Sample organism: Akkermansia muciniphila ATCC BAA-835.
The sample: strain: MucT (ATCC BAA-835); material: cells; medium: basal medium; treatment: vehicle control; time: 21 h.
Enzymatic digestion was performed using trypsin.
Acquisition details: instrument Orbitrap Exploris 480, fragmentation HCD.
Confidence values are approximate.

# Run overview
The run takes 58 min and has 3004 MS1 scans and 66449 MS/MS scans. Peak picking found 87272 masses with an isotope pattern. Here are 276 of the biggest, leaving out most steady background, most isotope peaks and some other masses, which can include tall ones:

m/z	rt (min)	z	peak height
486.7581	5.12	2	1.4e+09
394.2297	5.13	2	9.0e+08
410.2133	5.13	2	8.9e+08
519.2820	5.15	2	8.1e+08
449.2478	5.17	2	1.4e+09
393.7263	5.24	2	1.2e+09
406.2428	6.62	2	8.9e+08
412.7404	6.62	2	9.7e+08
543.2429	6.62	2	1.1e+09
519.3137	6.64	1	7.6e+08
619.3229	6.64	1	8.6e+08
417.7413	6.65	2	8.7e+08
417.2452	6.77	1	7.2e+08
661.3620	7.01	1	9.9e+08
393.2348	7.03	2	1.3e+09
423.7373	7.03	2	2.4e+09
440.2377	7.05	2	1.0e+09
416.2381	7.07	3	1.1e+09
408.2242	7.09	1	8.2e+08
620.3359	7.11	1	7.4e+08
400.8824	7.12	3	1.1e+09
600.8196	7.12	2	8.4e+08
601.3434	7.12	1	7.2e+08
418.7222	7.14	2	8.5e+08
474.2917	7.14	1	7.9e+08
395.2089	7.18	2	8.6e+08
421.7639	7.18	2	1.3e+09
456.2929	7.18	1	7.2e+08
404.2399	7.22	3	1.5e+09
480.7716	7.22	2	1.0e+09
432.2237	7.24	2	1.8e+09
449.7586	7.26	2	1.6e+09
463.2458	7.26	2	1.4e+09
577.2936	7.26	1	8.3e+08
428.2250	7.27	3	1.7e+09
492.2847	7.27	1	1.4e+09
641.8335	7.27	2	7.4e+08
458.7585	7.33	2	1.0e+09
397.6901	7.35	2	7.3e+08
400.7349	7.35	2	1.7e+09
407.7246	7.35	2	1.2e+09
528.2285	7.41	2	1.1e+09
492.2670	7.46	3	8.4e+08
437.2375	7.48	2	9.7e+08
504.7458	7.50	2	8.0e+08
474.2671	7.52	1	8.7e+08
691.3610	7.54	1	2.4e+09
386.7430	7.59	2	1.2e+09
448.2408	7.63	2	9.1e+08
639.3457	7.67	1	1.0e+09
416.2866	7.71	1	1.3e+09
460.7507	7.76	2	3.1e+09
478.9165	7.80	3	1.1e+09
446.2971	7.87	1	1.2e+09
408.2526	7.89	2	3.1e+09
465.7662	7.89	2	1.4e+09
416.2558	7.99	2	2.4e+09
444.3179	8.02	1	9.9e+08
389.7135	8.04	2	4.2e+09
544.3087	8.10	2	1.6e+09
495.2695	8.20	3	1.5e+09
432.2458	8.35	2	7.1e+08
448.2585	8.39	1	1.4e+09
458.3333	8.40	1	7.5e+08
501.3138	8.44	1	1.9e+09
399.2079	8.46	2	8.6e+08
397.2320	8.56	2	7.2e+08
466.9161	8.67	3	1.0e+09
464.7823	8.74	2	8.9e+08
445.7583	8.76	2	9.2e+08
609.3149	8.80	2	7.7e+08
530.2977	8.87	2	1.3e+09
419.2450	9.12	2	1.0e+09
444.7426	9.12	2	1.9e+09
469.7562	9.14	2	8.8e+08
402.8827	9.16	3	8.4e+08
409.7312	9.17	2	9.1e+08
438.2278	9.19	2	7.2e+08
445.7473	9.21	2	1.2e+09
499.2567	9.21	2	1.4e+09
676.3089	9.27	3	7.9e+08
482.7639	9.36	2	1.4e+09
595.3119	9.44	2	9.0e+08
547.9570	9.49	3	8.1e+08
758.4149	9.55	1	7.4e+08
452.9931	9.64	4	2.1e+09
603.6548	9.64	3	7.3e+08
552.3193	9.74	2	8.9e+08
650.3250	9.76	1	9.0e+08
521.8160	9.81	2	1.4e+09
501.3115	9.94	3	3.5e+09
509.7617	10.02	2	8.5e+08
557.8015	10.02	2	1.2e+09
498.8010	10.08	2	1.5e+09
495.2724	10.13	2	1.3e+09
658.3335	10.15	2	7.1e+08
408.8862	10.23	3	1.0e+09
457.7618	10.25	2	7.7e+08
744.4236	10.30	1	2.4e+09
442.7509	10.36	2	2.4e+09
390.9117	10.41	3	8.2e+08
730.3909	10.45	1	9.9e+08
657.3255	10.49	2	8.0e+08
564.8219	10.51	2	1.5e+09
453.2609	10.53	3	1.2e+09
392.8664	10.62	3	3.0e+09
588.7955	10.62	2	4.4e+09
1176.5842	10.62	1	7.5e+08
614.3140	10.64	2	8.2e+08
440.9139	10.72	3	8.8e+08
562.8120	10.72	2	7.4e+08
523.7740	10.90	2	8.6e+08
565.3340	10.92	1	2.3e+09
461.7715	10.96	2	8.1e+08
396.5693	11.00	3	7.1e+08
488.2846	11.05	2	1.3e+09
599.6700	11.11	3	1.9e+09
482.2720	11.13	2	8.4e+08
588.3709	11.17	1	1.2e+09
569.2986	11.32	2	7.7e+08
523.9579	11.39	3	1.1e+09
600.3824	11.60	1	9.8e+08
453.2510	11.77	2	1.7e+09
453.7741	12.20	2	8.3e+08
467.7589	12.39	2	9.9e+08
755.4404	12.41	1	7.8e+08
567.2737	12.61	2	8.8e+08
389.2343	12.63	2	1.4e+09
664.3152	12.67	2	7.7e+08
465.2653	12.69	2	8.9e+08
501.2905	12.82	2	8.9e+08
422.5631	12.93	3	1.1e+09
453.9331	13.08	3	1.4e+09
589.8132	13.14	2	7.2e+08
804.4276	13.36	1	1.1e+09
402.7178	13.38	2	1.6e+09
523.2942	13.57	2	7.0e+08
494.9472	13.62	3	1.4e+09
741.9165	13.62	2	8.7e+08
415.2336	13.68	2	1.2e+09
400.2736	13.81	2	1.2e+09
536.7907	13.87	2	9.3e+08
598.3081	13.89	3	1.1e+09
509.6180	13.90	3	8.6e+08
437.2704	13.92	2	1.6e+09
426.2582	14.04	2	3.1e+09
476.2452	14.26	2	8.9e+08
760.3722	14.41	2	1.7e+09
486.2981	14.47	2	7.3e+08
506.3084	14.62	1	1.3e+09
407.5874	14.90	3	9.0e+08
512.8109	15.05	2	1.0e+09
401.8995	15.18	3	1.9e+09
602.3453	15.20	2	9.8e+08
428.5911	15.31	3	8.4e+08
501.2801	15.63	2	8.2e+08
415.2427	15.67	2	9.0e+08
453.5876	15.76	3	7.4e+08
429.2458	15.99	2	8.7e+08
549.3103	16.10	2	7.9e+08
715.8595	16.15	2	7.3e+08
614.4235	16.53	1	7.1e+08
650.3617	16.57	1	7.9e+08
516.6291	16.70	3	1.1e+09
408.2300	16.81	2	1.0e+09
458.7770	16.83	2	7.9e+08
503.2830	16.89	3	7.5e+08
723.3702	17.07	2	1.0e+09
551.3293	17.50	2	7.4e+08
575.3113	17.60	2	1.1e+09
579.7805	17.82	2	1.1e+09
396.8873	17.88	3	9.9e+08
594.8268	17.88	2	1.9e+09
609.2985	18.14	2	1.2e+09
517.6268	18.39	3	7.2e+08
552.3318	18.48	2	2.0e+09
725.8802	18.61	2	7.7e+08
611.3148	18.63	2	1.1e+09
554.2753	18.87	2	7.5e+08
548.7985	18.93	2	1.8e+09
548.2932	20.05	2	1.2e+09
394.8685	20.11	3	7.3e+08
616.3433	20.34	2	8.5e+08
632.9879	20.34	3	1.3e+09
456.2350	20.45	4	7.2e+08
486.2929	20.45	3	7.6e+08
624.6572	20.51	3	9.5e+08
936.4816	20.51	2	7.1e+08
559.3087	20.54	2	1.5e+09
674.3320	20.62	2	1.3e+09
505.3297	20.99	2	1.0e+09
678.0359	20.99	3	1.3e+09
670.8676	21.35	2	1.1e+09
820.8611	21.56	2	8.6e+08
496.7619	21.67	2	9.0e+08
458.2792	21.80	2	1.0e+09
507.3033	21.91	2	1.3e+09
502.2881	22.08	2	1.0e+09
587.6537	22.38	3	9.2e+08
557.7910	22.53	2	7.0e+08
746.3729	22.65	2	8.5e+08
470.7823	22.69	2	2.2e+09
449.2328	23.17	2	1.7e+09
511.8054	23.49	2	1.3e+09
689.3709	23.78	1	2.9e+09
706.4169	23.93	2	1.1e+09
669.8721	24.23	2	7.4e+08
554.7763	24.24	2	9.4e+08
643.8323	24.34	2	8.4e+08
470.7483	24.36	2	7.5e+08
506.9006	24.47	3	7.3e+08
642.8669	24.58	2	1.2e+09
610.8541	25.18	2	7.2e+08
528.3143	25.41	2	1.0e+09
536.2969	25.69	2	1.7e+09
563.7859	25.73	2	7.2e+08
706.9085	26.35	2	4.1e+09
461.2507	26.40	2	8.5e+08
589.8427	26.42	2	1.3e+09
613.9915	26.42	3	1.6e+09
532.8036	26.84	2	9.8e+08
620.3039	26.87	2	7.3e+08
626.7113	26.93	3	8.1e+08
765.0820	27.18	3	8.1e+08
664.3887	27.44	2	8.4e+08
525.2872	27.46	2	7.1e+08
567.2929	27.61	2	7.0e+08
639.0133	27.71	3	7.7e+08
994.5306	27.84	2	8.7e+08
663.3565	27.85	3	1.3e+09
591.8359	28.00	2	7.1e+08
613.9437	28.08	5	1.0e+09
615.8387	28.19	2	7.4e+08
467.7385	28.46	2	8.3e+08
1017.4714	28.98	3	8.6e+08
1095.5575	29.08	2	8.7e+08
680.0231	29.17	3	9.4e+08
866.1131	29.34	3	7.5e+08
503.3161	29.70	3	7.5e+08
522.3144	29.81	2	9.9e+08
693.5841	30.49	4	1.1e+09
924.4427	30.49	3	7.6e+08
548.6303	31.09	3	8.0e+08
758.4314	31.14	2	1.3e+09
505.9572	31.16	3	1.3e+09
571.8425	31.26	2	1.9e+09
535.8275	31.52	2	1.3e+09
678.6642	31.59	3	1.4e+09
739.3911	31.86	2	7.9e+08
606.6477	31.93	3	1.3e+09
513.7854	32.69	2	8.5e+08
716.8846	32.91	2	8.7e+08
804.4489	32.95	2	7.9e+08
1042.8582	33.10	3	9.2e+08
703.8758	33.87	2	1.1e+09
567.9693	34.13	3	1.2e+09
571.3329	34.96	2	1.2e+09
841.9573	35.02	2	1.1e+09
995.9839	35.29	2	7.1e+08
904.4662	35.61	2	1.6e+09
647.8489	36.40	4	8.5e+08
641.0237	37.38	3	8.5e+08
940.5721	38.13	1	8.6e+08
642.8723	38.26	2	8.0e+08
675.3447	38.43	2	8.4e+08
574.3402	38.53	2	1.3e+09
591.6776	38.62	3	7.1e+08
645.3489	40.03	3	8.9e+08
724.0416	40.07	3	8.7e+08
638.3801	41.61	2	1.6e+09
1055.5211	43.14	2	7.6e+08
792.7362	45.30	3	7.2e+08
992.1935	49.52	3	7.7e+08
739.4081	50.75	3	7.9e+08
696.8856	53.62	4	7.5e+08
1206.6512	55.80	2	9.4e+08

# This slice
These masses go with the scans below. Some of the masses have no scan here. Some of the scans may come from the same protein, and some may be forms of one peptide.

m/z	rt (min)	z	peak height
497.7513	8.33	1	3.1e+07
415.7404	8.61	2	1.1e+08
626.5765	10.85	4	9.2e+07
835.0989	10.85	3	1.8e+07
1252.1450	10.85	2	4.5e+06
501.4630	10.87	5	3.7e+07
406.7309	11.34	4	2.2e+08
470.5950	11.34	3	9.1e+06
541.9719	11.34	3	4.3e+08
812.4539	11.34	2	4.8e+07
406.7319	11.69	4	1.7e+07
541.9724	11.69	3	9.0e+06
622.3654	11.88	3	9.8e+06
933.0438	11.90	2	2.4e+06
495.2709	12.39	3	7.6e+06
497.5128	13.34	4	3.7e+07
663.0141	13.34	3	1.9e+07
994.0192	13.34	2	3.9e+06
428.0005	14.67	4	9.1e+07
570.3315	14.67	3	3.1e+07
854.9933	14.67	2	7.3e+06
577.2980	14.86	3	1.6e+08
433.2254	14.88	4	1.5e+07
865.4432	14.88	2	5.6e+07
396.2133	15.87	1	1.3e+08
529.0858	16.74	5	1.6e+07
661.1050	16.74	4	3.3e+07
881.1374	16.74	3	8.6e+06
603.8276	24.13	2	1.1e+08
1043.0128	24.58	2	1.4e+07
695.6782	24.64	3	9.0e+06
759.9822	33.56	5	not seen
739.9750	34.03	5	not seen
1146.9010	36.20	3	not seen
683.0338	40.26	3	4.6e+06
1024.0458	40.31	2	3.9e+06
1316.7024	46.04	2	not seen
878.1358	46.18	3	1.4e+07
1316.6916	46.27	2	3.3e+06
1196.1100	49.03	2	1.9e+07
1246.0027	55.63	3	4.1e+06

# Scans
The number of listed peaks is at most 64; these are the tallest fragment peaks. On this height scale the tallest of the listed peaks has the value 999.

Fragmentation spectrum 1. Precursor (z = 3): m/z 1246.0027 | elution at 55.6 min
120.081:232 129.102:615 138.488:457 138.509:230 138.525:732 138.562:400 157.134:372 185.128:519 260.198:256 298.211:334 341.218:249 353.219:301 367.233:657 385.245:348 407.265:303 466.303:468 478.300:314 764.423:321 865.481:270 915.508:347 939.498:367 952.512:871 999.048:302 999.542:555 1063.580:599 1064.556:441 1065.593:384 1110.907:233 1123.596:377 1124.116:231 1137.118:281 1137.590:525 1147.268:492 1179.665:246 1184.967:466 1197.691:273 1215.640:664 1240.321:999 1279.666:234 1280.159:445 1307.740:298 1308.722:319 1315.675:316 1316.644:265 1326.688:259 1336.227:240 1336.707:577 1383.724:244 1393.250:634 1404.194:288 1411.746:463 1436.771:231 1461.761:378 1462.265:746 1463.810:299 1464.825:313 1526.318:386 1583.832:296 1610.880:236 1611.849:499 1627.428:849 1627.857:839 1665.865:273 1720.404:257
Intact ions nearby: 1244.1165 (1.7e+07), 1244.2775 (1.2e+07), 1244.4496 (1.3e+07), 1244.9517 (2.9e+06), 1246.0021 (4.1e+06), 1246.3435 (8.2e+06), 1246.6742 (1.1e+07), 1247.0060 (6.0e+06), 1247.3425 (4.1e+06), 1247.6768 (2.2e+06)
Explained peaks: y2 (260.198), y3 (407.265), y4 (478.300), y8 (764.423), y9 (865.481), y10 (952.512), y11 (1065.593), y13 (1307.740), y15 (1463.810), y16 (1610.880), y22++ (1123.596), y28++ (1461.761), b2 (185.128), b3 (298.211), b4 (385.245), b9 (915.508), b19++ (999.048), b20++ (1063.580), b24++ (1279.666), b25++ (1336.227), y1-H2O (129.102), b4-H2O (367.233), b5-H2O (466.303), b13-NH3 (1326.688), b26-H2O++ (1383.724), a2 (157.134), precursor-NH3+++ (1240.321), immonium F (120.081), b19++ iso1 (999.542), b24++ iso1 (1280.159), y28++ iso1 (1462.265), y15 iso1 (1464.825)
Peptide: ALISVSDKTGLEEFAKGLHEFGVELISTGGTAAFLK
Probability: 99%

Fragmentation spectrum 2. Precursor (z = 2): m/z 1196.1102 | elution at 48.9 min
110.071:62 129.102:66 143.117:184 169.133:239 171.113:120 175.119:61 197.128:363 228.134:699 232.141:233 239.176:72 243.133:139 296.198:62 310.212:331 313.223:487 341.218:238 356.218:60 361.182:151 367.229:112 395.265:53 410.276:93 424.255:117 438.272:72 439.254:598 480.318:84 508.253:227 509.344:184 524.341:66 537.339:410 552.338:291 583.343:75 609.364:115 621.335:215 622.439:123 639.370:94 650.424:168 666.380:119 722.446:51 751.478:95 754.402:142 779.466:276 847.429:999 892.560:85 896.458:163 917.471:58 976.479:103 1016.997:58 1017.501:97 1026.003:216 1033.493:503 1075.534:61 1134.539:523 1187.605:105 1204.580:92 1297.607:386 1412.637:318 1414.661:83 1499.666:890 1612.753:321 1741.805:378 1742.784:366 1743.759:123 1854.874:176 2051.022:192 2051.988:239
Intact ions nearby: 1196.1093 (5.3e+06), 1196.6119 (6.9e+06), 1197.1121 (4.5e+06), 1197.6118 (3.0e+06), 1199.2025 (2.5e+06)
Explained peaks: y1 (175.119), y2 (232.141), y3 (361.182), y4 (508.253), y5 (621.335), y7 (847.429), y8 (976.479), y9 (1033.493), y10 (1134.539), y11 (1297.607), y12 (1412.637), y13 (1499.666), y14 (1612.753), y15 (1741.805), y16 (1854.874), y18 (2051.022), y18++ (1026.003), b2 (171.113), b3 (228.134), b4 (341.218), b5 (438.272), b6 (537.339), b7 (650.424), b8 (779.466), b9 (892.560), y18-H2O++ (1016.997), y18-NH3++ (1017.501), a2 (143.117), a4 (313.223), a5 (410.276), a6 (509.344), precursor-NH3++ (1187.605), int. PV-CO (169.133), int. PV (197.128), int. IE (243.133), int. LPV (310.212), int. IEI (356.218), int. PVIE (439.254), int. PVIEI (552.338), int. PVIEIS (639.370)
Peptide: GLGLPVIEISDYTGEPELFEGR
Probability: 99%

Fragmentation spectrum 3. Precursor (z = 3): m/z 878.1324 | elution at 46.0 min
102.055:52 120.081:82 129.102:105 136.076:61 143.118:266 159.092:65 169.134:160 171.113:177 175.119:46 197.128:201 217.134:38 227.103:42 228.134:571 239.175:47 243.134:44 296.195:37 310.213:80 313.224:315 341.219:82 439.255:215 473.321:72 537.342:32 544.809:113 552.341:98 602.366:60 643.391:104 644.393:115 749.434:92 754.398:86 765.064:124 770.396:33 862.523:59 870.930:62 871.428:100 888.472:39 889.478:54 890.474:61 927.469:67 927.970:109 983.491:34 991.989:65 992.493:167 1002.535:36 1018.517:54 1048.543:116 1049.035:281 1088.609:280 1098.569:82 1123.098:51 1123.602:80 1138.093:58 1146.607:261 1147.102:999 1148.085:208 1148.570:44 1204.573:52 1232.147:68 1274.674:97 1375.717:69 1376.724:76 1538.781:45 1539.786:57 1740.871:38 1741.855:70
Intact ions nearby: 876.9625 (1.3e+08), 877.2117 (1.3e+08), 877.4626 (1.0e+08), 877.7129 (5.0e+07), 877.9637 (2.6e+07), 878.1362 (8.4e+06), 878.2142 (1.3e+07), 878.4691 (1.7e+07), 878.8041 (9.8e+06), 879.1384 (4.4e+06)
Relative to scan 2, the neutral mass is about 241.17 Da heavier. Shared peaks include scan 2's b2, b3, b4 and b6. Moved by the same mass: that scan's y2 to 473.321 (y4 here), y3 to 602.366 (y5 here), y4 to 749.434 (y6 here), y5 to 862.523 (y7 here), y7 to 1088.609 (y9 here).
Explained peaks: y4 (473.321), y5 (602.366), y6 (749.434), y7 (862.523), y9 (1088.609), y9++ (544.809), y11 (1274.674), y12 (1375.717), y13 (1538.781), y15 (1740.871), y15++ (870.930), y16++ (927.469), y17++ (991.989), y18++ (1048.543), y20++ (1146.607), b2 (171.113), b3 (228.134), b4 (341.219), b6 (537.342), y1-H2O (129.102), y17-NH3++ (983.491), y20-NH3++ (1138.093), a2 (143.118), a4 (313.224), int. LPV (310.213), int. PVIE (439.255), int. PVIEI (552.341), immonium E (102.055), immonium F (120.081), immonium Y (136.076), y15++ iso1 (871.428), y16++ iso1 (927.970), y12 iso1 (1376.724), y13 iso1 (1539.786)
Peptide: GLGLPVIEISDYTGEPELFEGRLK
Probability: 99%

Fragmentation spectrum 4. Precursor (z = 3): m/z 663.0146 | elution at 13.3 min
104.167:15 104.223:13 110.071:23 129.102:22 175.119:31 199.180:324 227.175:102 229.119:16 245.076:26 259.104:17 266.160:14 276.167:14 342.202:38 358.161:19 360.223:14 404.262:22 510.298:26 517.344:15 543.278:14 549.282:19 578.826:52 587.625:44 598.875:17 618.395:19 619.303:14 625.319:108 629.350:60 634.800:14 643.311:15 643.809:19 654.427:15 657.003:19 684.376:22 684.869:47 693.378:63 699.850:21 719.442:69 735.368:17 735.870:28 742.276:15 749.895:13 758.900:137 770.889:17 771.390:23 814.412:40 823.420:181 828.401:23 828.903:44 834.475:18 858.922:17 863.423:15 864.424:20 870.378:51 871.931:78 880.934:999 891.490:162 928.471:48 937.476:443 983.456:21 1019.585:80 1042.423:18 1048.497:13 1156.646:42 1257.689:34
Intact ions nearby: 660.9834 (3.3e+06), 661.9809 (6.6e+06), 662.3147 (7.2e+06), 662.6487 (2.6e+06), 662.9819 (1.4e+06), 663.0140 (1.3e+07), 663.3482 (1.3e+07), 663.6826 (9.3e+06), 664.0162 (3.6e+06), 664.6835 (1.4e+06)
Explained peaks: y1 (175.119), y2 (276.167), y3 (404.262), y4 (517.344), y5 (618.395), y6 (719.442), y6++ (360.223), y7 (834.475), y8 (891.490), y9 (1019.585), y9++ (510.298), y10 (1156.646), y10++ (578.826), y11 (1257.689), y11++ (629.350), y12++ (693.378), y13++ (758.900), y14++ (823.420), y14+++ (549.282), y15++ (880.934), y15+++ (587.625), y16++ (937.476), y16+++ (625.319), b2 (227.175), b3 (342.202), b11++ (634.800), y12-H2O++ (684.376), y12-NH3++ (684.869), y13-H2O++ (749.895), y14-H2O++ (814.412), y15-H2O++ (871.931), y16-H2O++ (928.471), a2 (199.180), int. LD (229.119), int. DE (245.076), int. HK (266.160), int. LDE (358.161), immonium H (110.071)
Peptide: ILDEMQTHKGDTTLKTR
Probability: 99%

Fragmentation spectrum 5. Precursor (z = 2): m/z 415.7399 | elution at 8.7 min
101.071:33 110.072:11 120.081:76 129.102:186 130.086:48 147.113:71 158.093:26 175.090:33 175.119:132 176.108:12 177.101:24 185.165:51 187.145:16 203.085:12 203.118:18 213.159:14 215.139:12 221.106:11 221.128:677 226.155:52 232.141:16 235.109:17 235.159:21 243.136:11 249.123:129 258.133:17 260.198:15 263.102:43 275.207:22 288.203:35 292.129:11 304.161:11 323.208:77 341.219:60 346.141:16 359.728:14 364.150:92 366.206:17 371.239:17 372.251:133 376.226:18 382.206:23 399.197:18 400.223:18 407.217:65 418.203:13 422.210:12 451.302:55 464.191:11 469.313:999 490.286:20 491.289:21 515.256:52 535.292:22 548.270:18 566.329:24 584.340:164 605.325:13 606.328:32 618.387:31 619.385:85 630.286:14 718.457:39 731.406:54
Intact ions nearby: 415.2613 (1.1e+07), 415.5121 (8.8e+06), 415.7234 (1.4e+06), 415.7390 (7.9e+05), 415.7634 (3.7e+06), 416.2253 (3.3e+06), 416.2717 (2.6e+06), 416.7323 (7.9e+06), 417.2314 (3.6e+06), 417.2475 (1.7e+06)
Explained peaks: -
Peptide: no confident match

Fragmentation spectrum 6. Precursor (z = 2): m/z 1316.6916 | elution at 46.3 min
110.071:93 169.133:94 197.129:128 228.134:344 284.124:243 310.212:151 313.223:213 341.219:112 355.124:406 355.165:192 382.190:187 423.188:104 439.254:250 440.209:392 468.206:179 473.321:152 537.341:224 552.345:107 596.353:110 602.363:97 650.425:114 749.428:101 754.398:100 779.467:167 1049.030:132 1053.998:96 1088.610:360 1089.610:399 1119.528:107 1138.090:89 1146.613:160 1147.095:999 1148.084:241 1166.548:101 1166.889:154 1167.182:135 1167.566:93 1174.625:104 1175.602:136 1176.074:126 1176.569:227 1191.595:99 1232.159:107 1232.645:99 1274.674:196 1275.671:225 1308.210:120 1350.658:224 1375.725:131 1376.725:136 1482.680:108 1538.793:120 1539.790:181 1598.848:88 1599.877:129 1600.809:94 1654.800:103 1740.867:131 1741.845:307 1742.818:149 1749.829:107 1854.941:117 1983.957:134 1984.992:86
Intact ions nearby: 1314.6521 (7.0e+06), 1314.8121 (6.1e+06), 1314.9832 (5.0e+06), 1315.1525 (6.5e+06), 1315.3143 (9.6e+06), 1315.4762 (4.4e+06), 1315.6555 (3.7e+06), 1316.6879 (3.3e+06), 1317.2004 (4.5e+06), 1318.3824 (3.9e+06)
The same neutral mass as scan 3, in a different charge state and at about the same time. Shared peaks include scan 3's b6, y4, y5, y6, y9, y11, y12 and y13.
Explained peaks: y4 (473.321), y5 (602.363), y6 (749.428), y9 (1088.610), y11 (1274.674), y12 (1375.725), y13 (1538.793), b3 (228.134), b4 (341.219), b6 (537.341), b7 (650.425), b8 (779.467), y20-NH3++ (1138.090), a4 (313.223), int. GEP (284.124), int. LPV (310.212), int. PVIE (439.254), y9 iso1 (1089.610), y11 iso1 (1275.671), y12 iso1 (1376.725), y13 iso1 (1539.790)
Peptide: GLGLPVIEISDYTGEPELFEGRLK
Probability: 90%

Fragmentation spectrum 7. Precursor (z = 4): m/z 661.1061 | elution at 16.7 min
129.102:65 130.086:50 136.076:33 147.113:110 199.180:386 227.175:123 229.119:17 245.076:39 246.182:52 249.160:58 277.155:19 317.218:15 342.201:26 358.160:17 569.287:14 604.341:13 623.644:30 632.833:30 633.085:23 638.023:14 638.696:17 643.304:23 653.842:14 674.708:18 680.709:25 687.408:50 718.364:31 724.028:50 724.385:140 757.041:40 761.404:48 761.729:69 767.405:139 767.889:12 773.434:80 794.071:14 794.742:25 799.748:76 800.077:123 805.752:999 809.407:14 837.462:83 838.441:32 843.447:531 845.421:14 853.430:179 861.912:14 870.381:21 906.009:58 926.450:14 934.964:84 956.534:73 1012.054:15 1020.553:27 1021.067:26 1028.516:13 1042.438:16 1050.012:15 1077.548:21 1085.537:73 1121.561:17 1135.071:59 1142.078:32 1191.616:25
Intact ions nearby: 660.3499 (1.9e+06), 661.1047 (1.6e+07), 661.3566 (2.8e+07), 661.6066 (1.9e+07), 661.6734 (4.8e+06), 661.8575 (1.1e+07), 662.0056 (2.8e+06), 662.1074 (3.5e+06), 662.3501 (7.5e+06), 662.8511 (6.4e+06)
Relative to scan 4, the neutral mass is about 654.37 Da heavier. The peaks in common include scan 4's b2 and b3. Moved by the same mass, divided by the ion's charge: that scan's y6++ to 687.408 (y12++ here), y10++ to 906.009 (y16++ here), y11++ to 956.534 (y17++ here), y12++ to 1020.553 (y18++ here), y14+++ to 767.405 (y20+++ here).
Explained peaks: y1 (147.113), y2 (246.182), y3 (317.218), y12++ (687.408), y14++ (773.434), y16++ (906.009), y16+++ (604.341), y17++ (956.534), y17+++ (638.023), y18++ (1020.553), y18+++ (680.709), y19+++ (724.385), y20+++ (767.405), y21+++ (805.752), y22+++ (843.447), y22++++ (632.833), b2 (227.175), b3 (342.201), y1-H2O (129.102), y1-NH3 (130.086), y18-NH3++ (1012.054), y20-NH3++ (1142.078), a2 (199.180), int. LD (229.119), int. DE (245.076), int. LDE (358.160), y22++++ iso1 (633.085)
Peptide: ILDEMQTHKGDTTLKTRENLAVK
Probability: 99%

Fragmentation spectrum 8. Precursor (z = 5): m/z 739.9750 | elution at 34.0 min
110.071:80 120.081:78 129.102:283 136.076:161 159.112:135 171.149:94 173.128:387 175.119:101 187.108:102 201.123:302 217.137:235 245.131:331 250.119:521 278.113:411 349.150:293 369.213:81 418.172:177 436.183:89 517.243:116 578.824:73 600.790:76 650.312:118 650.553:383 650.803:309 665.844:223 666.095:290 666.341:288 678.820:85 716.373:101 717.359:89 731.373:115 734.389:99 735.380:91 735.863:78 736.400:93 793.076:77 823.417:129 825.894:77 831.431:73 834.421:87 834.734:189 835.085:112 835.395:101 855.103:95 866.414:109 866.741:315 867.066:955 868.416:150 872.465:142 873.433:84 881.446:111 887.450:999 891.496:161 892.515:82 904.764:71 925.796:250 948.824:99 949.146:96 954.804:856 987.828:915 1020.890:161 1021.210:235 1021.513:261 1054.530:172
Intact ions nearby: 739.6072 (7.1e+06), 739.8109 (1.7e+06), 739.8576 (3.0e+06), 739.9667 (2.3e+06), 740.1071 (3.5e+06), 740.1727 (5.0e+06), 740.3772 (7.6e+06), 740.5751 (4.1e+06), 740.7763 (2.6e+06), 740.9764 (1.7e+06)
Relative to scan 4, this peptide measures about 1708.82 Da heavier. The peaks in common include scan 4's y1, y8, y10++ and y14++.
Explained peaks: y1 (175.119), y8 (891.496), y10++ (578.824), y14++ (823.417), y20+++ (793.076), y21+++ (831.431), y22+++ (855.103), y23+++ (887.450), y24+++ (925.796), y26+++ (987.828), y28+++ (1054.530), b2 (278.113), b3 (349.150), b4 (436.183), b7 (735.380), b8 (834.421), b26+++ (954.804), b4-H2O (418.172), b5-H2O (517.243), b7-H2O (717.359), a2 (250.119), int. SV-CO (159.112), int. VT-CO (173.128), int. SV (187.108), int. VT (201.123), immonium H (110.071), immonium Y (136.076)
Peptide: NYASVTVVSDPADYARILDEMQTHKGDTTLKTR
Probability: 99%

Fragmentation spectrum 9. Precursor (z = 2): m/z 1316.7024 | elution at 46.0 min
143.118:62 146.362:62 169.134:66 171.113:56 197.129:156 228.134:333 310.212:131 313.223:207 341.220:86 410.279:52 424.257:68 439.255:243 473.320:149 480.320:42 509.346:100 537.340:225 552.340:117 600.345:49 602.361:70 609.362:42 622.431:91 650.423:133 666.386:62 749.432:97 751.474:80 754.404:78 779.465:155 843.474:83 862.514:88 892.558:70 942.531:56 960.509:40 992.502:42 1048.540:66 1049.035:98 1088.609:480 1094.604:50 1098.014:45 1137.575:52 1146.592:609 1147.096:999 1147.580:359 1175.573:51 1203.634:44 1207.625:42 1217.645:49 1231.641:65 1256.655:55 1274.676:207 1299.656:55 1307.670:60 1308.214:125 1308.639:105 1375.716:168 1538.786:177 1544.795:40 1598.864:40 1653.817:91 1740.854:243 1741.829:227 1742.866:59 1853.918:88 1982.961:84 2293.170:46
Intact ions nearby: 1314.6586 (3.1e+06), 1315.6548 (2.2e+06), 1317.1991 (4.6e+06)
Same neutral mass as scan 3, at another charge and at about the same time. Shared peaks include that scan's y7, y9, y11, y12, y13, y15, y18++ and y20++.
Explained peaks: y4 (473.320), y5 (602.361), y6 (749.432), y7 (862.514), y9 (1088.609), y10 (1217.645), y11 (1274.676), y12 (1375.716), y13 (1538.786), y14 (1653.817), y15 (1740.854), y16 (1853.918), y17 (1982.961), y18++ (1048.540), y20++ (1146.592), y22++ (1231.641), b2 (171.113), b3 (228.134), b4 (341.220), b6 (537.340), b7 (650.423), b8 (779.465), b9 (892.558), b11 (1094.604), b15 (1544.795), y11-H2O (1256.655), y20-H2O++ (1137.575), a2 (143.118), a4 (313.223), a6 (509.346), a7 (622.431), a8 (751.474), int. PV-CO (169.134), int. PV (197.129), int. LPV (310.212), int. PVIE (439.255), int. PVIEI (552.340), y18++ iso1 (1049.035), y20++ iso1 (1147.096)
Peptide: GLGLPVIEISDYTGEPELFEGRLK
Probability: 99%

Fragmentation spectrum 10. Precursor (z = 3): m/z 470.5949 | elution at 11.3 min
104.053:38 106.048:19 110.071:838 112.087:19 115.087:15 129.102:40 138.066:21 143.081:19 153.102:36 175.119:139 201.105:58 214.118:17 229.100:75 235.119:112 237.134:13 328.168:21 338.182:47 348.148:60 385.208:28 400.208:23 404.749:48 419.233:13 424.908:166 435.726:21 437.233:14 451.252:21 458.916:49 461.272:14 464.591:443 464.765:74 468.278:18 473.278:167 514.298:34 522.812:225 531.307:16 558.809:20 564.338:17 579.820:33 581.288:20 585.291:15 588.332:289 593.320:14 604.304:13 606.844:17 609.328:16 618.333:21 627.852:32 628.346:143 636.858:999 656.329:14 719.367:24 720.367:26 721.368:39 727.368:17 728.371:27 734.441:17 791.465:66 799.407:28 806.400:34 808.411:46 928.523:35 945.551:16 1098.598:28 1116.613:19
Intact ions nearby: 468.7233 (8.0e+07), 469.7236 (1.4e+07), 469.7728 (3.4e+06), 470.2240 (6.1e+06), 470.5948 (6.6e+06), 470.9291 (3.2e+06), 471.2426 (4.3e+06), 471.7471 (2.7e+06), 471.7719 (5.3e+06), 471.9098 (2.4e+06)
Explained peaks: y1 (175.119), y3 (468.278), y7++ (404.749), y8 (945.551), y8++ (473.278), y9++ (522.812), y10++ (588.332), y11++ (636.858), y11+++ (424.908), b2 (235.119), b11++ (618.333), y3-NH3 (451.252), y4-NH3 (564.338), y6-NH3 (734.441), y7-NH3 (791.465), y8-NH3 (928.523), y8-NH3++ (464.765), y9-NH3++ (514.298), y10-NH3++ (579.820), y11-NH3++ (628.346), b3-H2O (348.148), b11-H2O++ (609.328), precursor-H2O+++ (464.591), int. PM-CO (201.105), int. PM (229.100), int. VH (237.134), int. PMV (328.168), immonium M (104.053), immonium H (110.071), immonium R-NH3 (112.087)
Peptide: HPMVHGGLLHRR
Probability: 99%

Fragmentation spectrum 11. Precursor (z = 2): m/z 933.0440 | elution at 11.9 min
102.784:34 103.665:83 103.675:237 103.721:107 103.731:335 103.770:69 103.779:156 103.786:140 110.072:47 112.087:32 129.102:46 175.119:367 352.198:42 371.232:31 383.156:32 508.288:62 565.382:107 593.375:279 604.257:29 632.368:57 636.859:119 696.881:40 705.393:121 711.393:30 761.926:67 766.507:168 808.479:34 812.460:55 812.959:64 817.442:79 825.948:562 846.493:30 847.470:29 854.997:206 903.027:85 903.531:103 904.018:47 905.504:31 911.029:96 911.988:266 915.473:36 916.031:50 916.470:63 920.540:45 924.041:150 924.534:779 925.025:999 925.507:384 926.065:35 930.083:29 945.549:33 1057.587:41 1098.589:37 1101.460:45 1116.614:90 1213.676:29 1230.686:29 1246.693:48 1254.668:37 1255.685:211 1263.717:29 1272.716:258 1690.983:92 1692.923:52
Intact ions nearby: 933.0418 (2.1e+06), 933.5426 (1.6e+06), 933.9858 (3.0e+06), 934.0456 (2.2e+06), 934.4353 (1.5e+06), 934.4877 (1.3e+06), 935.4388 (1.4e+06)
Compared with scan 10, this peptide measures about 455.31 Da heavier. The peaks in common include that scan's y1, y8 and y11++.
Explained peaks: y1 (175.119), y7 (808.479), y8 (945.549), y11 (1272.716), y11++ (636.859), y12++ (705.393), y13++ (761.926), y14++ (812.460), b5 (593.375), b8 (920.540), b9 (1057.587), b15 (1690.983), y11-NH3 (1255.685), y12-NH3++ (696.881), a5 (565.382), precursor-H2O++ (924.041), precursor-NH3++ (924.534), int. TLH (352.198), immonium H (110.072), immonium R-NH3 (112.087), y14++ iso1 (812.959)
Peptide: LKTLHPMVHGGLLHRR
Probability: 90%

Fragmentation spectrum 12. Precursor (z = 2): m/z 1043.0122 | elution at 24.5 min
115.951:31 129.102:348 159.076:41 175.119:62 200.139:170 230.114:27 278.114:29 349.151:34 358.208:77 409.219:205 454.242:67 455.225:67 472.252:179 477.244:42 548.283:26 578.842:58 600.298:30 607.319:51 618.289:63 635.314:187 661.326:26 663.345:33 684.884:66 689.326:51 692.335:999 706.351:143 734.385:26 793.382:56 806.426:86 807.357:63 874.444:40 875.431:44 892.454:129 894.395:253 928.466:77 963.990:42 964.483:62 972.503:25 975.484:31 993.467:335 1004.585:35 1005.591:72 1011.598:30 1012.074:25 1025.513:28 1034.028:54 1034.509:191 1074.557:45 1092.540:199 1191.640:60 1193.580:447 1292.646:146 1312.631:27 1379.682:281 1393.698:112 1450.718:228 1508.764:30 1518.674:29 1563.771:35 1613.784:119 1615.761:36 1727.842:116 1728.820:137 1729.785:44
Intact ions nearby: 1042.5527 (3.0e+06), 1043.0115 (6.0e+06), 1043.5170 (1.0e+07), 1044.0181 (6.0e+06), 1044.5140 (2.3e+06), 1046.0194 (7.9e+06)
Explained peaks: y1 (175.119), y3 (409.219), y6 (692.335), y7 (807.357), y8 (894.395), y9 (993.467), y10 (1092.540), y11 (1193.580), y12 (1292.646), y13 (1379.682), y14 (1450.718), y15 (1613.784), y17++ (928.466), y18++ (963.990), b2 (159.076), b3 (230.114), b4 (358.208), b5 (472.252), b6 (635.314), b7 (706.351), b8 (793.382), b9 (892.454), b12 (1191.640), b14 (1393.698), b5-H2O (454.242), b5-NH3 (455.225), b6-NH3 (618.289), b7-NH3 (689.326), b9-H2O (874.444), b9-NH3 (875.431), b10-H2O (975.484), b11-H2O (1074.557), a6 (607.319), precursor-NH3++ (1034.509), int. AK (200.139), int. NY (278.114), int. NYA (349.151), int. AKNY (477.244)
Peptide: SAAKNYASVTVVSDPADYAR
Probability: 99%

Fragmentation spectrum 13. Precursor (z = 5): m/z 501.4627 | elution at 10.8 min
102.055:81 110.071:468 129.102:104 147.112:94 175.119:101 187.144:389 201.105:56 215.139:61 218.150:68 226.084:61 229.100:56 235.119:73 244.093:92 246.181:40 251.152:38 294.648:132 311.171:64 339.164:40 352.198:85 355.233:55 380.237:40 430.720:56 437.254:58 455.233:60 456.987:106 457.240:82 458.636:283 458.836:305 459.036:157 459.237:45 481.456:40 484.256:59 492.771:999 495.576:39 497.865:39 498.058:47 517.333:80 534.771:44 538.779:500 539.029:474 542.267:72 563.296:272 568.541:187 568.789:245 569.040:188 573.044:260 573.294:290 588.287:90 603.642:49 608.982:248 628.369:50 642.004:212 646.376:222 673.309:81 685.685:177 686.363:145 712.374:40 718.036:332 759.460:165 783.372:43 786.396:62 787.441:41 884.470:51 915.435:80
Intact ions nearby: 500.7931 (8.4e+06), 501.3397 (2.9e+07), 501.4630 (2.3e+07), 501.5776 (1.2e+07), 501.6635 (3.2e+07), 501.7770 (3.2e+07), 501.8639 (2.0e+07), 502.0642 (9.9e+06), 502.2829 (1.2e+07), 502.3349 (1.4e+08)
Explained peaks: y1 (175.119), y6 (783.372), y14+++ (563.296), y15+++ (608.982), y16+++ (642.004), y17+++ (685.685), y18+++ (718.036), y19^5 (458.636), b2 (215.139), b3 (352.198), a2 (187.144), precursor-H2O^5 (497.865), precursor-NH3^5 (498.058), immonium E (102.055), immonium H (110.071), y19^5 iso1 (458.836), y19^5 iso2 (459.036), y19^5 iso3 (459.237)
Peptide: TLHPMVHGGLLHRRDNEEHVR
Probability: 90%
Probably co-isolated: ERQQMLEPHTPH/3 at m/z 501.58, with b4 (542.267), y5 (588.287), b5 (673.309), b6 (786.396), b7 (915.435)

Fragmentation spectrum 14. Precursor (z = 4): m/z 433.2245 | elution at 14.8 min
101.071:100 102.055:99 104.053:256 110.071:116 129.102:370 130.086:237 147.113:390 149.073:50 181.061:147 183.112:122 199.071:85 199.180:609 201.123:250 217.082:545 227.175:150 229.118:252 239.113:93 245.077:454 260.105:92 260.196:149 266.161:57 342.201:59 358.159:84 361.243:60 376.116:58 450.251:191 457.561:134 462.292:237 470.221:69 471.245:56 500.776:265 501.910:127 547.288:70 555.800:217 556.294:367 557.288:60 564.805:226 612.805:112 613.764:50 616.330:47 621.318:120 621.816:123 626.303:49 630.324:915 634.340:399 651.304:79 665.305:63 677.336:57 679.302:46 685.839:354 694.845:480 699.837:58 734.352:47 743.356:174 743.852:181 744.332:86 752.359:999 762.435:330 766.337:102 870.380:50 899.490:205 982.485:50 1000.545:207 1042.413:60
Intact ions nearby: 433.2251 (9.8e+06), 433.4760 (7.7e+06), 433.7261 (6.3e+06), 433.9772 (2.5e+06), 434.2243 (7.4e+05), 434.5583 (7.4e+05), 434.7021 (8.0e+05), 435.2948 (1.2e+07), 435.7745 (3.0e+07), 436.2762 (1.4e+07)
Compared with scan 4, this peptide measures about 257.15 Da lighter. Recurring here: that scan's b2 and b3. Moved by the same mass: that scan's y3 to 147.113 (y1 here), y4 to 260.196 (y2 here), y5 to 361.243 (y3 here), y6 to 462.292 (y4 here), y8 to 634.340 (y6 here).
Explained peaks: y1 (147.113), y2 (260.196), y3 (361.243), y4 (462.292), y6 (634.340), y7 (762.435), y8 (899.490), y8++ (450.251), y9 (1000.545), y9++ (500.776), y10++ (564.805), y11++ (630.324), y12++ (694.845), y13++ (752.359), y13+++ (501.910), b2 (227.175), b3 (342.201), b4 (471.245), y1-H2O (129.102), y1-NH3 (130.086), y6-H2O (616.330), y10-H2O++ (555.800), y10-NH3++ (556.294), y11-H2O++ (621.318), y11-NH3++ (621.816), y12-H2O++ (685.839), y13-H2O++ (743.356), y13-NH3++ (743.852), a2 (199.180), int. DT-H2O (199.071), int. LD-CO (201.123), int. DT (217.082), int. LD (229.118), int. TH (239.113), int. DE (245.077), int. MQ (260.105), int. HK (266.161), int. LDE (358.159), int. DEM (376.116), immonium Q (101.071), immonium E (102.055), immonium M (104.053), immonium H (110.071)
Peptide: ILDEMQTHKGDTTLK
Probability: 99%

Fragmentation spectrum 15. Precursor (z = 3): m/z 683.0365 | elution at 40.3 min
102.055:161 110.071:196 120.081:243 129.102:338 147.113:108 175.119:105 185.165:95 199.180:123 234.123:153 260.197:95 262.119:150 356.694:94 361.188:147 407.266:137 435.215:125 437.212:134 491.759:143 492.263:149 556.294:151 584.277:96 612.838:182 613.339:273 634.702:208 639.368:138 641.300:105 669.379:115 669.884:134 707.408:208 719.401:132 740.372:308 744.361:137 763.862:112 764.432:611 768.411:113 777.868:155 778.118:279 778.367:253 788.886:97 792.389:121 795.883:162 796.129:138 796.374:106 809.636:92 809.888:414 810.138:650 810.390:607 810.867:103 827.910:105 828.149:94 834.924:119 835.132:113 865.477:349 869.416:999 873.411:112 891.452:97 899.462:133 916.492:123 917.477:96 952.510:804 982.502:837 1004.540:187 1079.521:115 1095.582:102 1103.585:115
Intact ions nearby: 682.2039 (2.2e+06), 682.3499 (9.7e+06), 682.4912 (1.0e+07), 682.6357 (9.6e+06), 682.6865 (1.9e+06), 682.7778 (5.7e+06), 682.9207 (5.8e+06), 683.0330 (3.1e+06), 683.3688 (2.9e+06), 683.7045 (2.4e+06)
Relative to scan 1, this peptide measures about 1688.90 Da lighter. Shared peaks include scan 1's y2, y3, y8, y9 and y10. Shifted by that mass, divided by the ion's charge: that scan's b24++ to 435.215 (b8++ here).
Explained peaks: y1 (147.113), y2 (260.197), y3 (407.266), y7 (707.408), y8 (764.432), y9 (865.477), y10 (952.510), b4 (437.212), b5 (584.277), b6 (641.300), b7 (740.372), b8 (869.416), b8++ (435.215), b9 (982.502), b9++ (491.759), b10 (1095.582), y1-H2O (129.102), immonium E (102.055), immonium H (110.071), immonium F (120.081), b9++ iso1 (492.263)
Peptide: GLHEFGVELISTGGTAAFLK
Probability: 99%

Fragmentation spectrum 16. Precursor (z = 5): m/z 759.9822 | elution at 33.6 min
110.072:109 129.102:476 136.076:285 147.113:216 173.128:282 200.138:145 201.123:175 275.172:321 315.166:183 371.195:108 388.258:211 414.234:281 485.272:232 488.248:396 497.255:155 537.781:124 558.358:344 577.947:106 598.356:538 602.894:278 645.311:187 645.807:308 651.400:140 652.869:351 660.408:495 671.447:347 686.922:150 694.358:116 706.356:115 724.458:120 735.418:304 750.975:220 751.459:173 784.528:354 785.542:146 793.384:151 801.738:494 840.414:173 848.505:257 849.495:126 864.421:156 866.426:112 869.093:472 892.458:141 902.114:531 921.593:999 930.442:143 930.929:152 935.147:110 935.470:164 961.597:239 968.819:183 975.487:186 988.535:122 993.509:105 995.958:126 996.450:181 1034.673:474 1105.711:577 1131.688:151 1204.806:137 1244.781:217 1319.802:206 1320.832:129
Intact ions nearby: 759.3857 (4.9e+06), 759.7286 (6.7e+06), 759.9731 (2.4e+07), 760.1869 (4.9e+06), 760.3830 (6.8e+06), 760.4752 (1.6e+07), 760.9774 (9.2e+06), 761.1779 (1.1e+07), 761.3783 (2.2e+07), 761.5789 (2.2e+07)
Relative to scan 12, the neutral mass is about 1710.86 Da heavier. Shared peaks include that scan's b7, b8 and b9.
Explained peaks: y1 (147.113), y21+++ (801.738), y23+++ (869.093), y24+++ (902.114), y25+++ (935.147), y26+++ (968.819), b7 (706.356), b8 (793.384), b9 (892.458), b10 (993.509), b10++ (497.255), y1-H2O (129.102), b10-H2O (975.487), b10-H2O++ (488.248), b11-H2O++ (537.781), immonium H (110.072), immonium Y (136.076)
Peptide: SAAKNYASVTVVSDPADYARILDEMQTHKGDTTLK
Probability: 60%
Probably co-isolated: AKDVALHIIGLLGAK/2 at m/z 759.97, with b2 (200.138), y3 (275.172), b3 (315.166), y4 (388.258), b4 (414.234), b5 (485.272), b6 (598.356), y7 (671.447), b7 (735.418), y8 (784.528), b8 (848.505), y9 (921.593), y10 (1034.673), y11 (1105.711), b11 (1131.688), b12 (1244.781), y13 (1319.802)

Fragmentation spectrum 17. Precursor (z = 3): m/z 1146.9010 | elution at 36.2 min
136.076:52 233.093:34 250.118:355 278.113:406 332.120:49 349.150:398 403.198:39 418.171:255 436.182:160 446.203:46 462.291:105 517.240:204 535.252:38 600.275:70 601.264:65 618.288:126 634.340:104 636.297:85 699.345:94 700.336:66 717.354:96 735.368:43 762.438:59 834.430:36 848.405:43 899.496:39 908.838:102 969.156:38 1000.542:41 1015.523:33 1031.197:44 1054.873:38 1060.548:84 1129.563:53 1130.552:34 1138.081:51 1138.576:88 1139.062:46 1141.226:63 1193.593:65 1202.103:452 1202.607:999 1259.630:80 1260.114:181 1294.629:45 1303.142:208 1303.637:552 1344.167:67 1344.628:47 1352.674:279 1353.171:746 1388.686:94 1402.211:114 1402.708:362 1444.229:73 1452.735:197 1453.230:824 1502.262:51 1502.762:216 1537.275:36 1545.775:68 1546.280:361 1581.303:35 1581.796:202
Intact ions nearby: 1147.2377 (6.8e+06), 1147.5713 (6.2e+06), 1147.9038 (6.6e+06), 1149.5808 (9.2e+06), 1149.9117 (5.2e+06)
Compared with scan 8, the neutral mass is about 257.16 Da lighter. Recurring here: scan 8's b2, b3, b4, b7 and b8. Moved by the same mass: that scan's y8 to 634.340 (y6 here).
Explained peaks: y4 (462.291), y6 (634.340), y7 (762.438), y8 (899.496), y9 (1000.542), y11 (1259.630), y12 (1388.686), y18++ (1060.548), y21++ (1202.103), y23++ (1303.142), y24++ (1352.674), y25++ (1402.211), y26++ (1452.735), y27++ (1502.262), y28++ (1545.775), y29++ (1581.303), b2 (278.113), b3 (349.150), b4 (436.182), b5 (535.252), b6 (636.297), b7 (735.368), b8 (834.430), y21-NH3++ (1193.593), y23-NH3++ (1294.629), y24-NH3++ (1344.167), y26-NH3++ (1444.229), y28-NH3++ (1537.275), b3-NH3 (332.120), b4-H2O (418.171), b5-H2O (517.240), b6-H2O (618.288), b7-H2O (717.354), a2 (250.118), precursor-NH3+++ (1141.226), immonium Y (136.076), y21++ iso1 (1202.607), y23++ iso1 (1303.637), y24++ iso1 (1353.171), y25++ iso1 (1402.708)
Peptide: NYASVTVVSDPADYARILDEMQTHKGDTTLK
Probability: 99%

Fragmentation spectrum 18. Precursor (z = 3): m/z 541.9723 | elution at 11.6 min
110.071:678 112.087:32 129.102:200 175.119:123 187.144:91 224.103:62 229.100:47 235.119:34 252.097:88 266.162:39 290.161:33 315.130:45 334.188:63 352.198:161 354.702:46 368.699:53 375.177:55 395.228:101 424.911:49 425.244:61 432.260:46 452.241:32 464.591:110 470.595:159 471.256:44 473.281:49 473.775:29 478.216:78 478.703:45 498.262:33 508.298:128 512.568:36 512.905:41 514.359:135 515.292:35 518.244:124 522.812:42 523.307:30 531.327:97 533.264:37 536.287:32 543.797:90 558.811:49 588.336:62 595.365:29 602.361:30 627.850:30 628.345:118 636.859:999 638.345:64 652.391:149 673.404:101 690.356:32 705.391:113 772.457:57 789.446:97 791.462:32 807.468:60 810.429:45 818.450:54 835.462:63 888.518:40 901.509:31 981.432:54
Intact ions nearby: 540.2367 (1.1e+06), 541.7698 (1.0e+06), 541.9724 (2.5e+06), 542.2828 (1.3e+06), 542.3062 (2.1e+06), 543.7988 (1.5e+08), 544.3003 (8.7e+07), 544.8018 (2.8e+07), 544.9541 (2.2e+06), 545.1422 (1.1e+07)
Compared with scan 10, the neutral mass is about 214.13 Da heavier. Shared peaks include that scan's y1, y8++, y9++, y10++, y11++ and y11+++.
Explained peaks: y1 (175.119), y8++ (473.281), y9++ (522.812), y10++ (588.336), y11++ (636.859), y11+++ (424.911), y12++ (705.391), y12+++ (470.595), b3 (352.198), y7-NH3 (791.462), y11-NH3++ (628.345), b3-H2O (334.188), b12-H2O++ (638.345), a2 (187.144), int. PM (229.100), int. HP (235.119), immonium H (110.071), immonium R-NH3 (112.087), y11+++ iso1 (425.244)
Peptide: TLHPMVHGGLLHRR
Probability: 90%

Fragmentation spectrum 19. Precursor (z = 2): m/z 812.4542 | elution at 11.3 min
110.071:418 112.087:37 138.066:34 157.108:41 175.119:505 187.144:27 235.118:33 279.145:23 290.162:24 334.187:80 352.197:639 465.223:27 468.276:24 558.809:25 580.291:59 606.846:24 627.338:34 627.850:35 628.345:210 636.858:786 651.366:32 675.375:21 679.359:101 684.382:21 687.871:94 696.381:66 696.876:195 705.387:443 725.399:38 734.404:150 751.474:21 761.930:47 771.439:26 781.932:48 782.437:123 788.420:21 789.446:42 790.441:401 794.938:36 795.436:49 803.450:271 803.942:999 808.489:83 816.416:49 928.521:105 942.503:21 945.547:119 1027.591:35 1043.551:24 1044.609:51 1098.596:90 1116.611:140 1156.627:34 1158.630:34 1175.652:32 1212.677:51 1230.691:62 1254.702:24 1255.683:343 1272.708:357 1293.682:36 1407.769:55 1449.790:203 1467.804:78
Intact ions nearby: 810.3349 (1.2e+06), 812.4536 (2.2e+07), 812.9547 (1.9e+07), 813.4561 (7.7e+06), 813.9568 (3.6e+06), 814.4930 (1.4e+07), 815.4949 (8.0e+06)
Same neutral mass as scan 18, in a different charge state and at about the same time. Recurring here: that scan's b3, y1, y11++ and y12++.
Explained peaks: y1 (175.119), y3 (468.276), y6 (751.474), y7 (808.489), y8 (945.547), y9 (1044.609), y10 (1175.652), y11 (1272.708), y11++ (636.858), y12++ (705.387), y13++ (761.930), b3 (352.197), b5 (580.291), b6 (679.359), b7 (816.416), b10 (1043.551), b11 (1156.627), b12 (1293.682), b13 (1449.790), b13++ (725.399), y1-H2O (157.108), y8-NH3 (928.521), y9-NH3 (1027.591), y10-NH3 (1158.630), y11-NH3 (1255.683), y11-NH3++ (628.345), y12-NH3++ (696.876), b3-H2O (334.187), a2 (187.144), a6 (651.366), a7 (788.420), precursor-H2O++ (803.450), precursor-NH3++ (803.942), int. HP (235.118), immonium H (110.071), immonium R-NH3 (112.087)
Peptide: TLHPMVHGGLLHRR
Probability: 99%

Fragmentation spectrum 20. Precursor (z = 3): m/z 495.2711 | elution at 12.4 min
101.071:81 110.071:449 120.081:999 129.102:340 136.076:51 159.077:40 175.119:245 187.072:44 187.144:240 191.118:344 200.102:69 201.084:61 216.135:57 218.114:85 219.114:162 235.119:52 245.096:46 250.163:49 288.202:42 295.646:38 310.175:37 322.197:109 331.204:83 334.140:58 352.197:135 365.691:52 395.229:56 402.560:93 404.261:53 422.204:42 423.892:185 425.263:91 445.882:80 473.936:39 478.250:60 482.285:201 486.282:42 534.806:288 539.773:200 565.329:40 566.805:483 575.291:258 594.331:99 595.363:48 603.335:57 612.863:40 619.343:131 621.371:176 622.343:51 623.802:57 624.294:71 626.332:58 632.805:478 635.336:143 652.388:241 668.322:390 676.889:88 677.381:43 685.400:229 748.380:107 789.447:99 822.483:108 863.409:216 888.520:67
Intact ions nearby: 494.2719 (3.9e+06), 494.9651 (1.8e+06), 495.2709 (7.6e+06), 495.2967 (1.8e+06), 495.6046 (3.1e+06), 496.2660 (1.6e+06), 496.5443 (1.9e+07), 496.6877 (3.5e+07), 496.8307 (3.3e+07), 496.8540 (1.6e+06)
Compared with scan 19, this peptide measures about 140.10 Da lighter. Shared peaks include that scan's b3 and y1. Shifted by that mass, divided by the ion's charge: scan 19's y11++ to 566.805 (y10++ here), y12++ to 635.336 (y11++ here).
Explained peaks: y1 (175.119), y3 (425.263), y5 (595.363), y6 (652.388), y7 (789.447), y7++ (395.229), y8 (888.520), y10++ (566.805), y11++ (635.336), y11+++ (423.892), b3 (352.197), y10-CH4SO++ (534.806), y11-CH4SO++ (603.335), a2 (187.144), precursor-CH4SO+++ (473.936), immonium H (110.071)
Peptide: TLHPM(+15.99)VHGGLLHR
Probability: 98%

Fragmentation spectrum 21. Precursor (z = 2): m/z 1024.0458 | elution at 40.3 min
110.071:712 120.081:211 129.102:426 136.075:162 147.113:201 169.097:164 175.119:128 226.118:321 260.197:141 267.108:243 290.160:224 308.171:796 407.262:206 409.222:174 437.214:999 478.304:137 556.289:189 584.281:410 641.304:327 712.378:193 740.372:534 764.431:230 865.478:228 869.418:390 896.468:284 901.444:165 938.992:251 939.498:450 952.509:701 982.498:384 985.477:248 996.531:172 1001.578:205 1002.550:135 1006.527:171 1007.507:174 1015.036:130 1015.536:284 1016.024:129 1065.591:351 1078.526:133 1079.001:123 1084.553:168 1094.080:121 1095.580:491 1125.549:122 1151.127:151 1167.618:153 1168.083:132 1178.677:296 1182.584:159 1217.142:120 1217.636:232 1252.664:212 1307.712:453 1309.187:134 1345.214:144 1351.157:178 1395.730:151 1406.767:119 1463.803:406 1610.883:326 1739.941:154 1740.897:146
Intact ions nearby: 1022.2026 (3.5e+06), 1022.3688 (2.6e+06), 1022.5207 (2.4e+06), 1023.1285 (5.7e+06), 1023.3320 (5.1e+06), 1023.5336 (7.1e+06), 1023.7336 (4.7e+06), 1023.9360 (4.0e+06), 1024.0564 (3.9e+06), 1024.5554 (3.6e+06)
Same neutral mass as scan 15, at another charge and at about the same time. The peaks in common include that scan's b9, b10, y1, y2, y3, y8, y9 and y10.
Explained peaks: y1 (147.113), y2 (260.197), y3 (407.262), y4 (478.304), y8 (764.431), y9 (865.478), y10 (952.509), y11 (1065.591), y12 (1178.677), y13 (1307.712), y15 (1463.803), y16 (1610.883), y18++ (938.992), b3 (308.171), b4 (437.214), b5 (584.281), b6 (641.304), b7 (740.372), b8 (869.418), b9 (982.498), b10 (1095.580), y1-H2O (129.102), b3-H2O (290.160), a4 (409.222), a5 (556.289), a7 (712.378), precursor-H2O++ (1015.036), precursor-NH3++ (1015.536), int. HE (267.108), immonium H (110.071), immonium F (120.081), y18++ iso1 (939.498)
Peptide: GLHEFGVELISTGGTAAFLK
Probability: 99%

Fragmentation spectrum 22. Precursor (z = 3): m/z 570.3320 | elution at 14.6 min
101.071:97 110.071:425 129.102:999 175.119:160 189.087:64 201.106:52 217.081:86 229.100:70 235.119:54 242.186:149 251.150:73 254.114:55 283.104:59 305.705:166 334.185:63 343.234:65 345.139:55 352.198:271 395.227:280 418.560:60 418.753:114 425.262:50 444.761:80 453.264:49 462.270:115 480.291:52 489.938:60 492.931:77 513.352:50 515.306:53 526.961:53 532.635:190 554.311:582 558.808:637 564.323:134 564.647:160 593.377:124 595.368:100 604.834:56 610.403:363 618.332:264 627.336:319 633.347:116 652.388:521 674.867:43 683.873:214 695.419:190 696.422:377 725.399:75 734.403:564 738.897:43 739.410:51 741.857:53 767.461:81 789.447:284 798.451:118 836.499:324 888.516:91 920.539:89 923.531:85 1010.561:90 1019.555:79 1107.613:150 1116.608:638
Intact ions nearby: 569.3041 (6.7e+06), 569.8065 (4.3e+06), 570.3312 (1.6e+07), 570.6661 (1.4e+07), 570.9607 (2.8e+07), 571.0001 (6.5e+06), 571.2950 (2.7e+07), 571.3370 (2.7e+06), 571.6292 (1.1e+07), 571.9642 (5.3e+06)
Compared with scan 11, the neutral mass is about 156.10 Da lighter. Shared peaks include scan 11's b5, b8 and y1. Shifted by that mass, divided by the ion's charge: scan 11's y7 to 652.388 (y6 here), y8 to 789.447 (y7 here), y11 to 1116.608 (y10 here), y11++ to 558.808 (y10++ here), y12++ to 627.336 (y11++ here).
Explained peaks: y1 (175.119), y3 (425.262), y5 (595.368), y6 (652.388), y7 (789.447), y7++ (395.227), y8 (888.516), y8++ (444.761), y9 (1019.555), y10 (1116.608), y10++ (558.808), y11++ (627.336), y12++ (683.873), y13++ (734.403), y13+++ (489.938), y14++ (798.451), y14+++ (532.635), b2 (242.186), b3 (343.234), b5 (593.377), b8 (920.539), y13-H2O++ (725.399), precursor-H2O+++ (564.323), int. PM-CO (201.106), int. PM (229.100), int. HP (235.119), int. LH (251.150), int. TLH-H2O (334.185), int. TLH (352.198), int. KTLH (480.291), immonium H (110.071)
Peptide: LKTLHPMVHGGLLHR
Probability: 99%
Probably co-isolated: TDQTGTPSSPEPPKLR/3 at m/z 570.96, with b2 (217.081), b3 (345.139), y4 (513.352), y5 (610.403), y7 (836.499), y8 (923.531), y9 (1010.561), y10 (1107.613)

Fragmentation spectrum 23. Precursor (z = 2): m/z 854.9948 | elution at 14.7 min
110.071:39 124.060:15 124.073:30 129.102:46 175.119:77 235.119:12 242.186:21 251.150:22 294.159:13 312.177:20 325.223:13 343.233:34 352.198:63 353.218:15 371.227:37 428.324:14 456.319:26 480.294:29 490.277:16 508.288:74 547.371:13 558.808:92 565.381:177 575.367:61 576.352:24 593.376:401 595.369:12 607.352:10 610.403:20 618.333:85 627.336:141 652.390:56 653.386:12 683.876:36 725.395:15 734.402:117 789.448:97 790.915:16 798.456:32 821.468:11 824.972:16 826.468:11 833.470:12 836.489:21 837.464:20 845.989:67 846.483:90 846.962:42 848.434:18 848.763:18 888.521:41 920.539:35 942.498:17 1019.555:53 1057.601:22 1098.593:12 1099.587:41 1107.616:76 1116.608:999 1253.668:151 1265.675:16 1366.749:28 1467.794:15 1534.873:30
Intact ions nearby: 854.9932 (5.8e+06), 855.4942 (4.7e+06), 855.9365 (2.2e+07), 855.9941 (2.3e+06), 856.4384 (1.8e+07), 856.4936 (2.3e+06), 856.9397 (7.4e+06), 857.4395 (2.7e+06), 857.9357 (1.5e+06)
The same neutral mass as scan 22, in a different charge state and at about the same time. Recurring here: scan 22's y8, y9, y10, y10++, y11++, y12++, y13++ and y14++.
Explained peaks: y1 (175.119), y2 (312.177), y5 (595.369), y6 (652.390), y7 (789.448), y8 (888.521), y9 (1019.555), y10 (1116.608), y10++ (558.808), y11 (1253.668), y11++ (627.336), y12 (1366.749), y12++ (683.876), y13 (1467.794), y13++ (734.402), y14++ (798.456), b2 (242.186), b3 (343.233), b4 (456.319), b5 (593.376), b7 (821.468), b8 (920.539), b9 (1057.601), b14 (1534.873), y10-NH3 (1099.587), y13-H2O++ (725.395), b3-H2O (325.223), b5-H2O (575.367), b5-NH3 (576.352), a4 (428.324), a5 (565.381), precursor-H2O++ (845.989), precursor-NH3++ (846.483), int. HP (235.119), int. LH (251.150), int. VHG (294.159), int. TLH (352.198), int. KTLH (480.294), immonium H (110.071)
Peptide: LKTLHPMVHGGLLHR
Probability: 99%

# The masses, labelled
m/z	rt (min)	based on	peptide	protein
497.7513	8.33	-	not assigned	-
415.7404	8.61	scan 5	not assigned	-
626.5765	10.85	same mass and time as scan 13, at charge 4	TLHPMVHGGLLHRRDNEEHVR	purH
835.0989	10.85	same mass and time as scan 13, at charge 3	TLHPMVHGGLLHRRDNEEHVR	purH
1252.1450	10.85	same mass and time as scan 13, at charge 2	TLHPMVHGGLLHRRDNEEHVR	purH
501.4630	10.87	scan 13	TLHPMVHGGLLHRRDNEEHVR	purH
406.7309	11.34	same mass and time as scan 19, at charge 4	TLHPMVHGGLLHRR	purH
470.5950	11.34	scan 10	HPMVHGGLLHRR	purH
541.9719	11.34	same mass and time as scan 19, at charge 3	TLHPMVHGGLLHRR	purH
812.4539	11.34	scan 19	TLHPMVHGGLLHRR	purH
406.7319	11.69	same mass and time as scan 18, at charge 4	TLHPMVHGGLLHRR	purH
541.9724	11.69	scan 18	TLHPMVHGGLLHRR	purH
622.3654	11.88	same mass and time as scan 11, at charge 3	LKTLHPMVHGGLLHRR	purH
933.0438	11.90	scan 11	LKTLHPMVHGGLLHRR	purH
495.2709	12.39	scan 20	TLHPM(+15.99)VHGGLLHR	purH
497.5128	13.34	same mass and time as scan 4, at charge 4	ILDEMQTHKGDTTLKTR	purH
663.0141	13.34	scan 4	ILDEMQTHKGDTTLKTR	purH
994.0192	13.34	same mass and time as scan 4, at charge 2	ILDEMQTHKGDTTLKTR	purH
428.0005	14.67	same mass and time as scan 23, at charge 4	LKTLHPMVHGGLLHR	purH
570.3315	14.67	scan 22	LKTLHPMVHGGLLHR	purH
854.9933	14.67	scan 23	LKTLHPMVHGGLLHR	purH
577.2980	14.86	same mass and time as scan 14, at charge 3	ILDEMQTHKGDTTLK	purH
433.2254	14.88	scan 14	ILDEMQTHKGDTTLK	purH
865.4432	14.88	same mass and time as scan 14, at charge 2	ILDEMQTHKGDTTLK	purH
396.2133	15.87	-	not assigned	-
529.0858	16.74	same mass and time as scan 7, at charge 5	ILDEMQTHKGDTTLKTRENLAVK	purH
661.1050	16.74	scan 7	ILDEMQTHKGDTTLKTRENLAVK	purH
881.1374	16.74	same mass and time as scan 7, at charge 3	ILDEMQTHKGDTTLKTRENLAVK	purH
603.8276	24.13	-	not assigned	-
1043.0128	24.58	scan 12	SAAKNYASVTVVSDPADYAR	purH
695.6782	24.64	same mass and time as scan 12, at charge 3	SAAKNYASVTVVSDPADYAR	purH
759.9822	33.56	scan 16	SAAKNYASVTVVSDPADYARILDEMQTHKGDTTLK (uncertain)	purH, if the peptide is right
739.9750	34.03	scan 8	NYASVTVVSDPADYARILDEMQTHKGDTTLKTR	purH
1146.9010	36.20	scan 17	NYASVTVVSDPADYARILDEMQTHKGDTTLK	purH
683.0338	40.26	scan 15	GLHEFGVELISTGGTAAFLK	purH
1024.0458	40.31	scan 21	GLHEFGVELISTGGTAAFLK	purH
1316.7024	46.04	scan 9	GLGLPVIEISDYTGEPELFEGRLK	purH
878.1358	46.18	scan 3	GLGLPVIEISDYTGEPELFEGRLK	purH
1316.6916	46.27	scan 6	GLGLPVIEISDYTGEPELFEGRLK	purH
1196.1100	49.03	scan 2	GLGLPVIEISDYTGEPELFEGR	purH
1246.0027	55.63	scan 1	ALISVSDKTGLEEFAKGLHEFGVELISTGGTAAFLK	purH

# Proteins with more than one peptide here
- Scans 1, 2, 3, 4, 6, 7, 8, 9, 10, 11, 12, 13, 14, 15, 17, 18, 19, 20, 21, 22 and 23: 16 peptides of Bifunctional purine biosynthesis protein PurH (purH, B2URE6). These scans cover residues 6-86 and 134-176 of its 515 residues. Scan 16 may belong here too.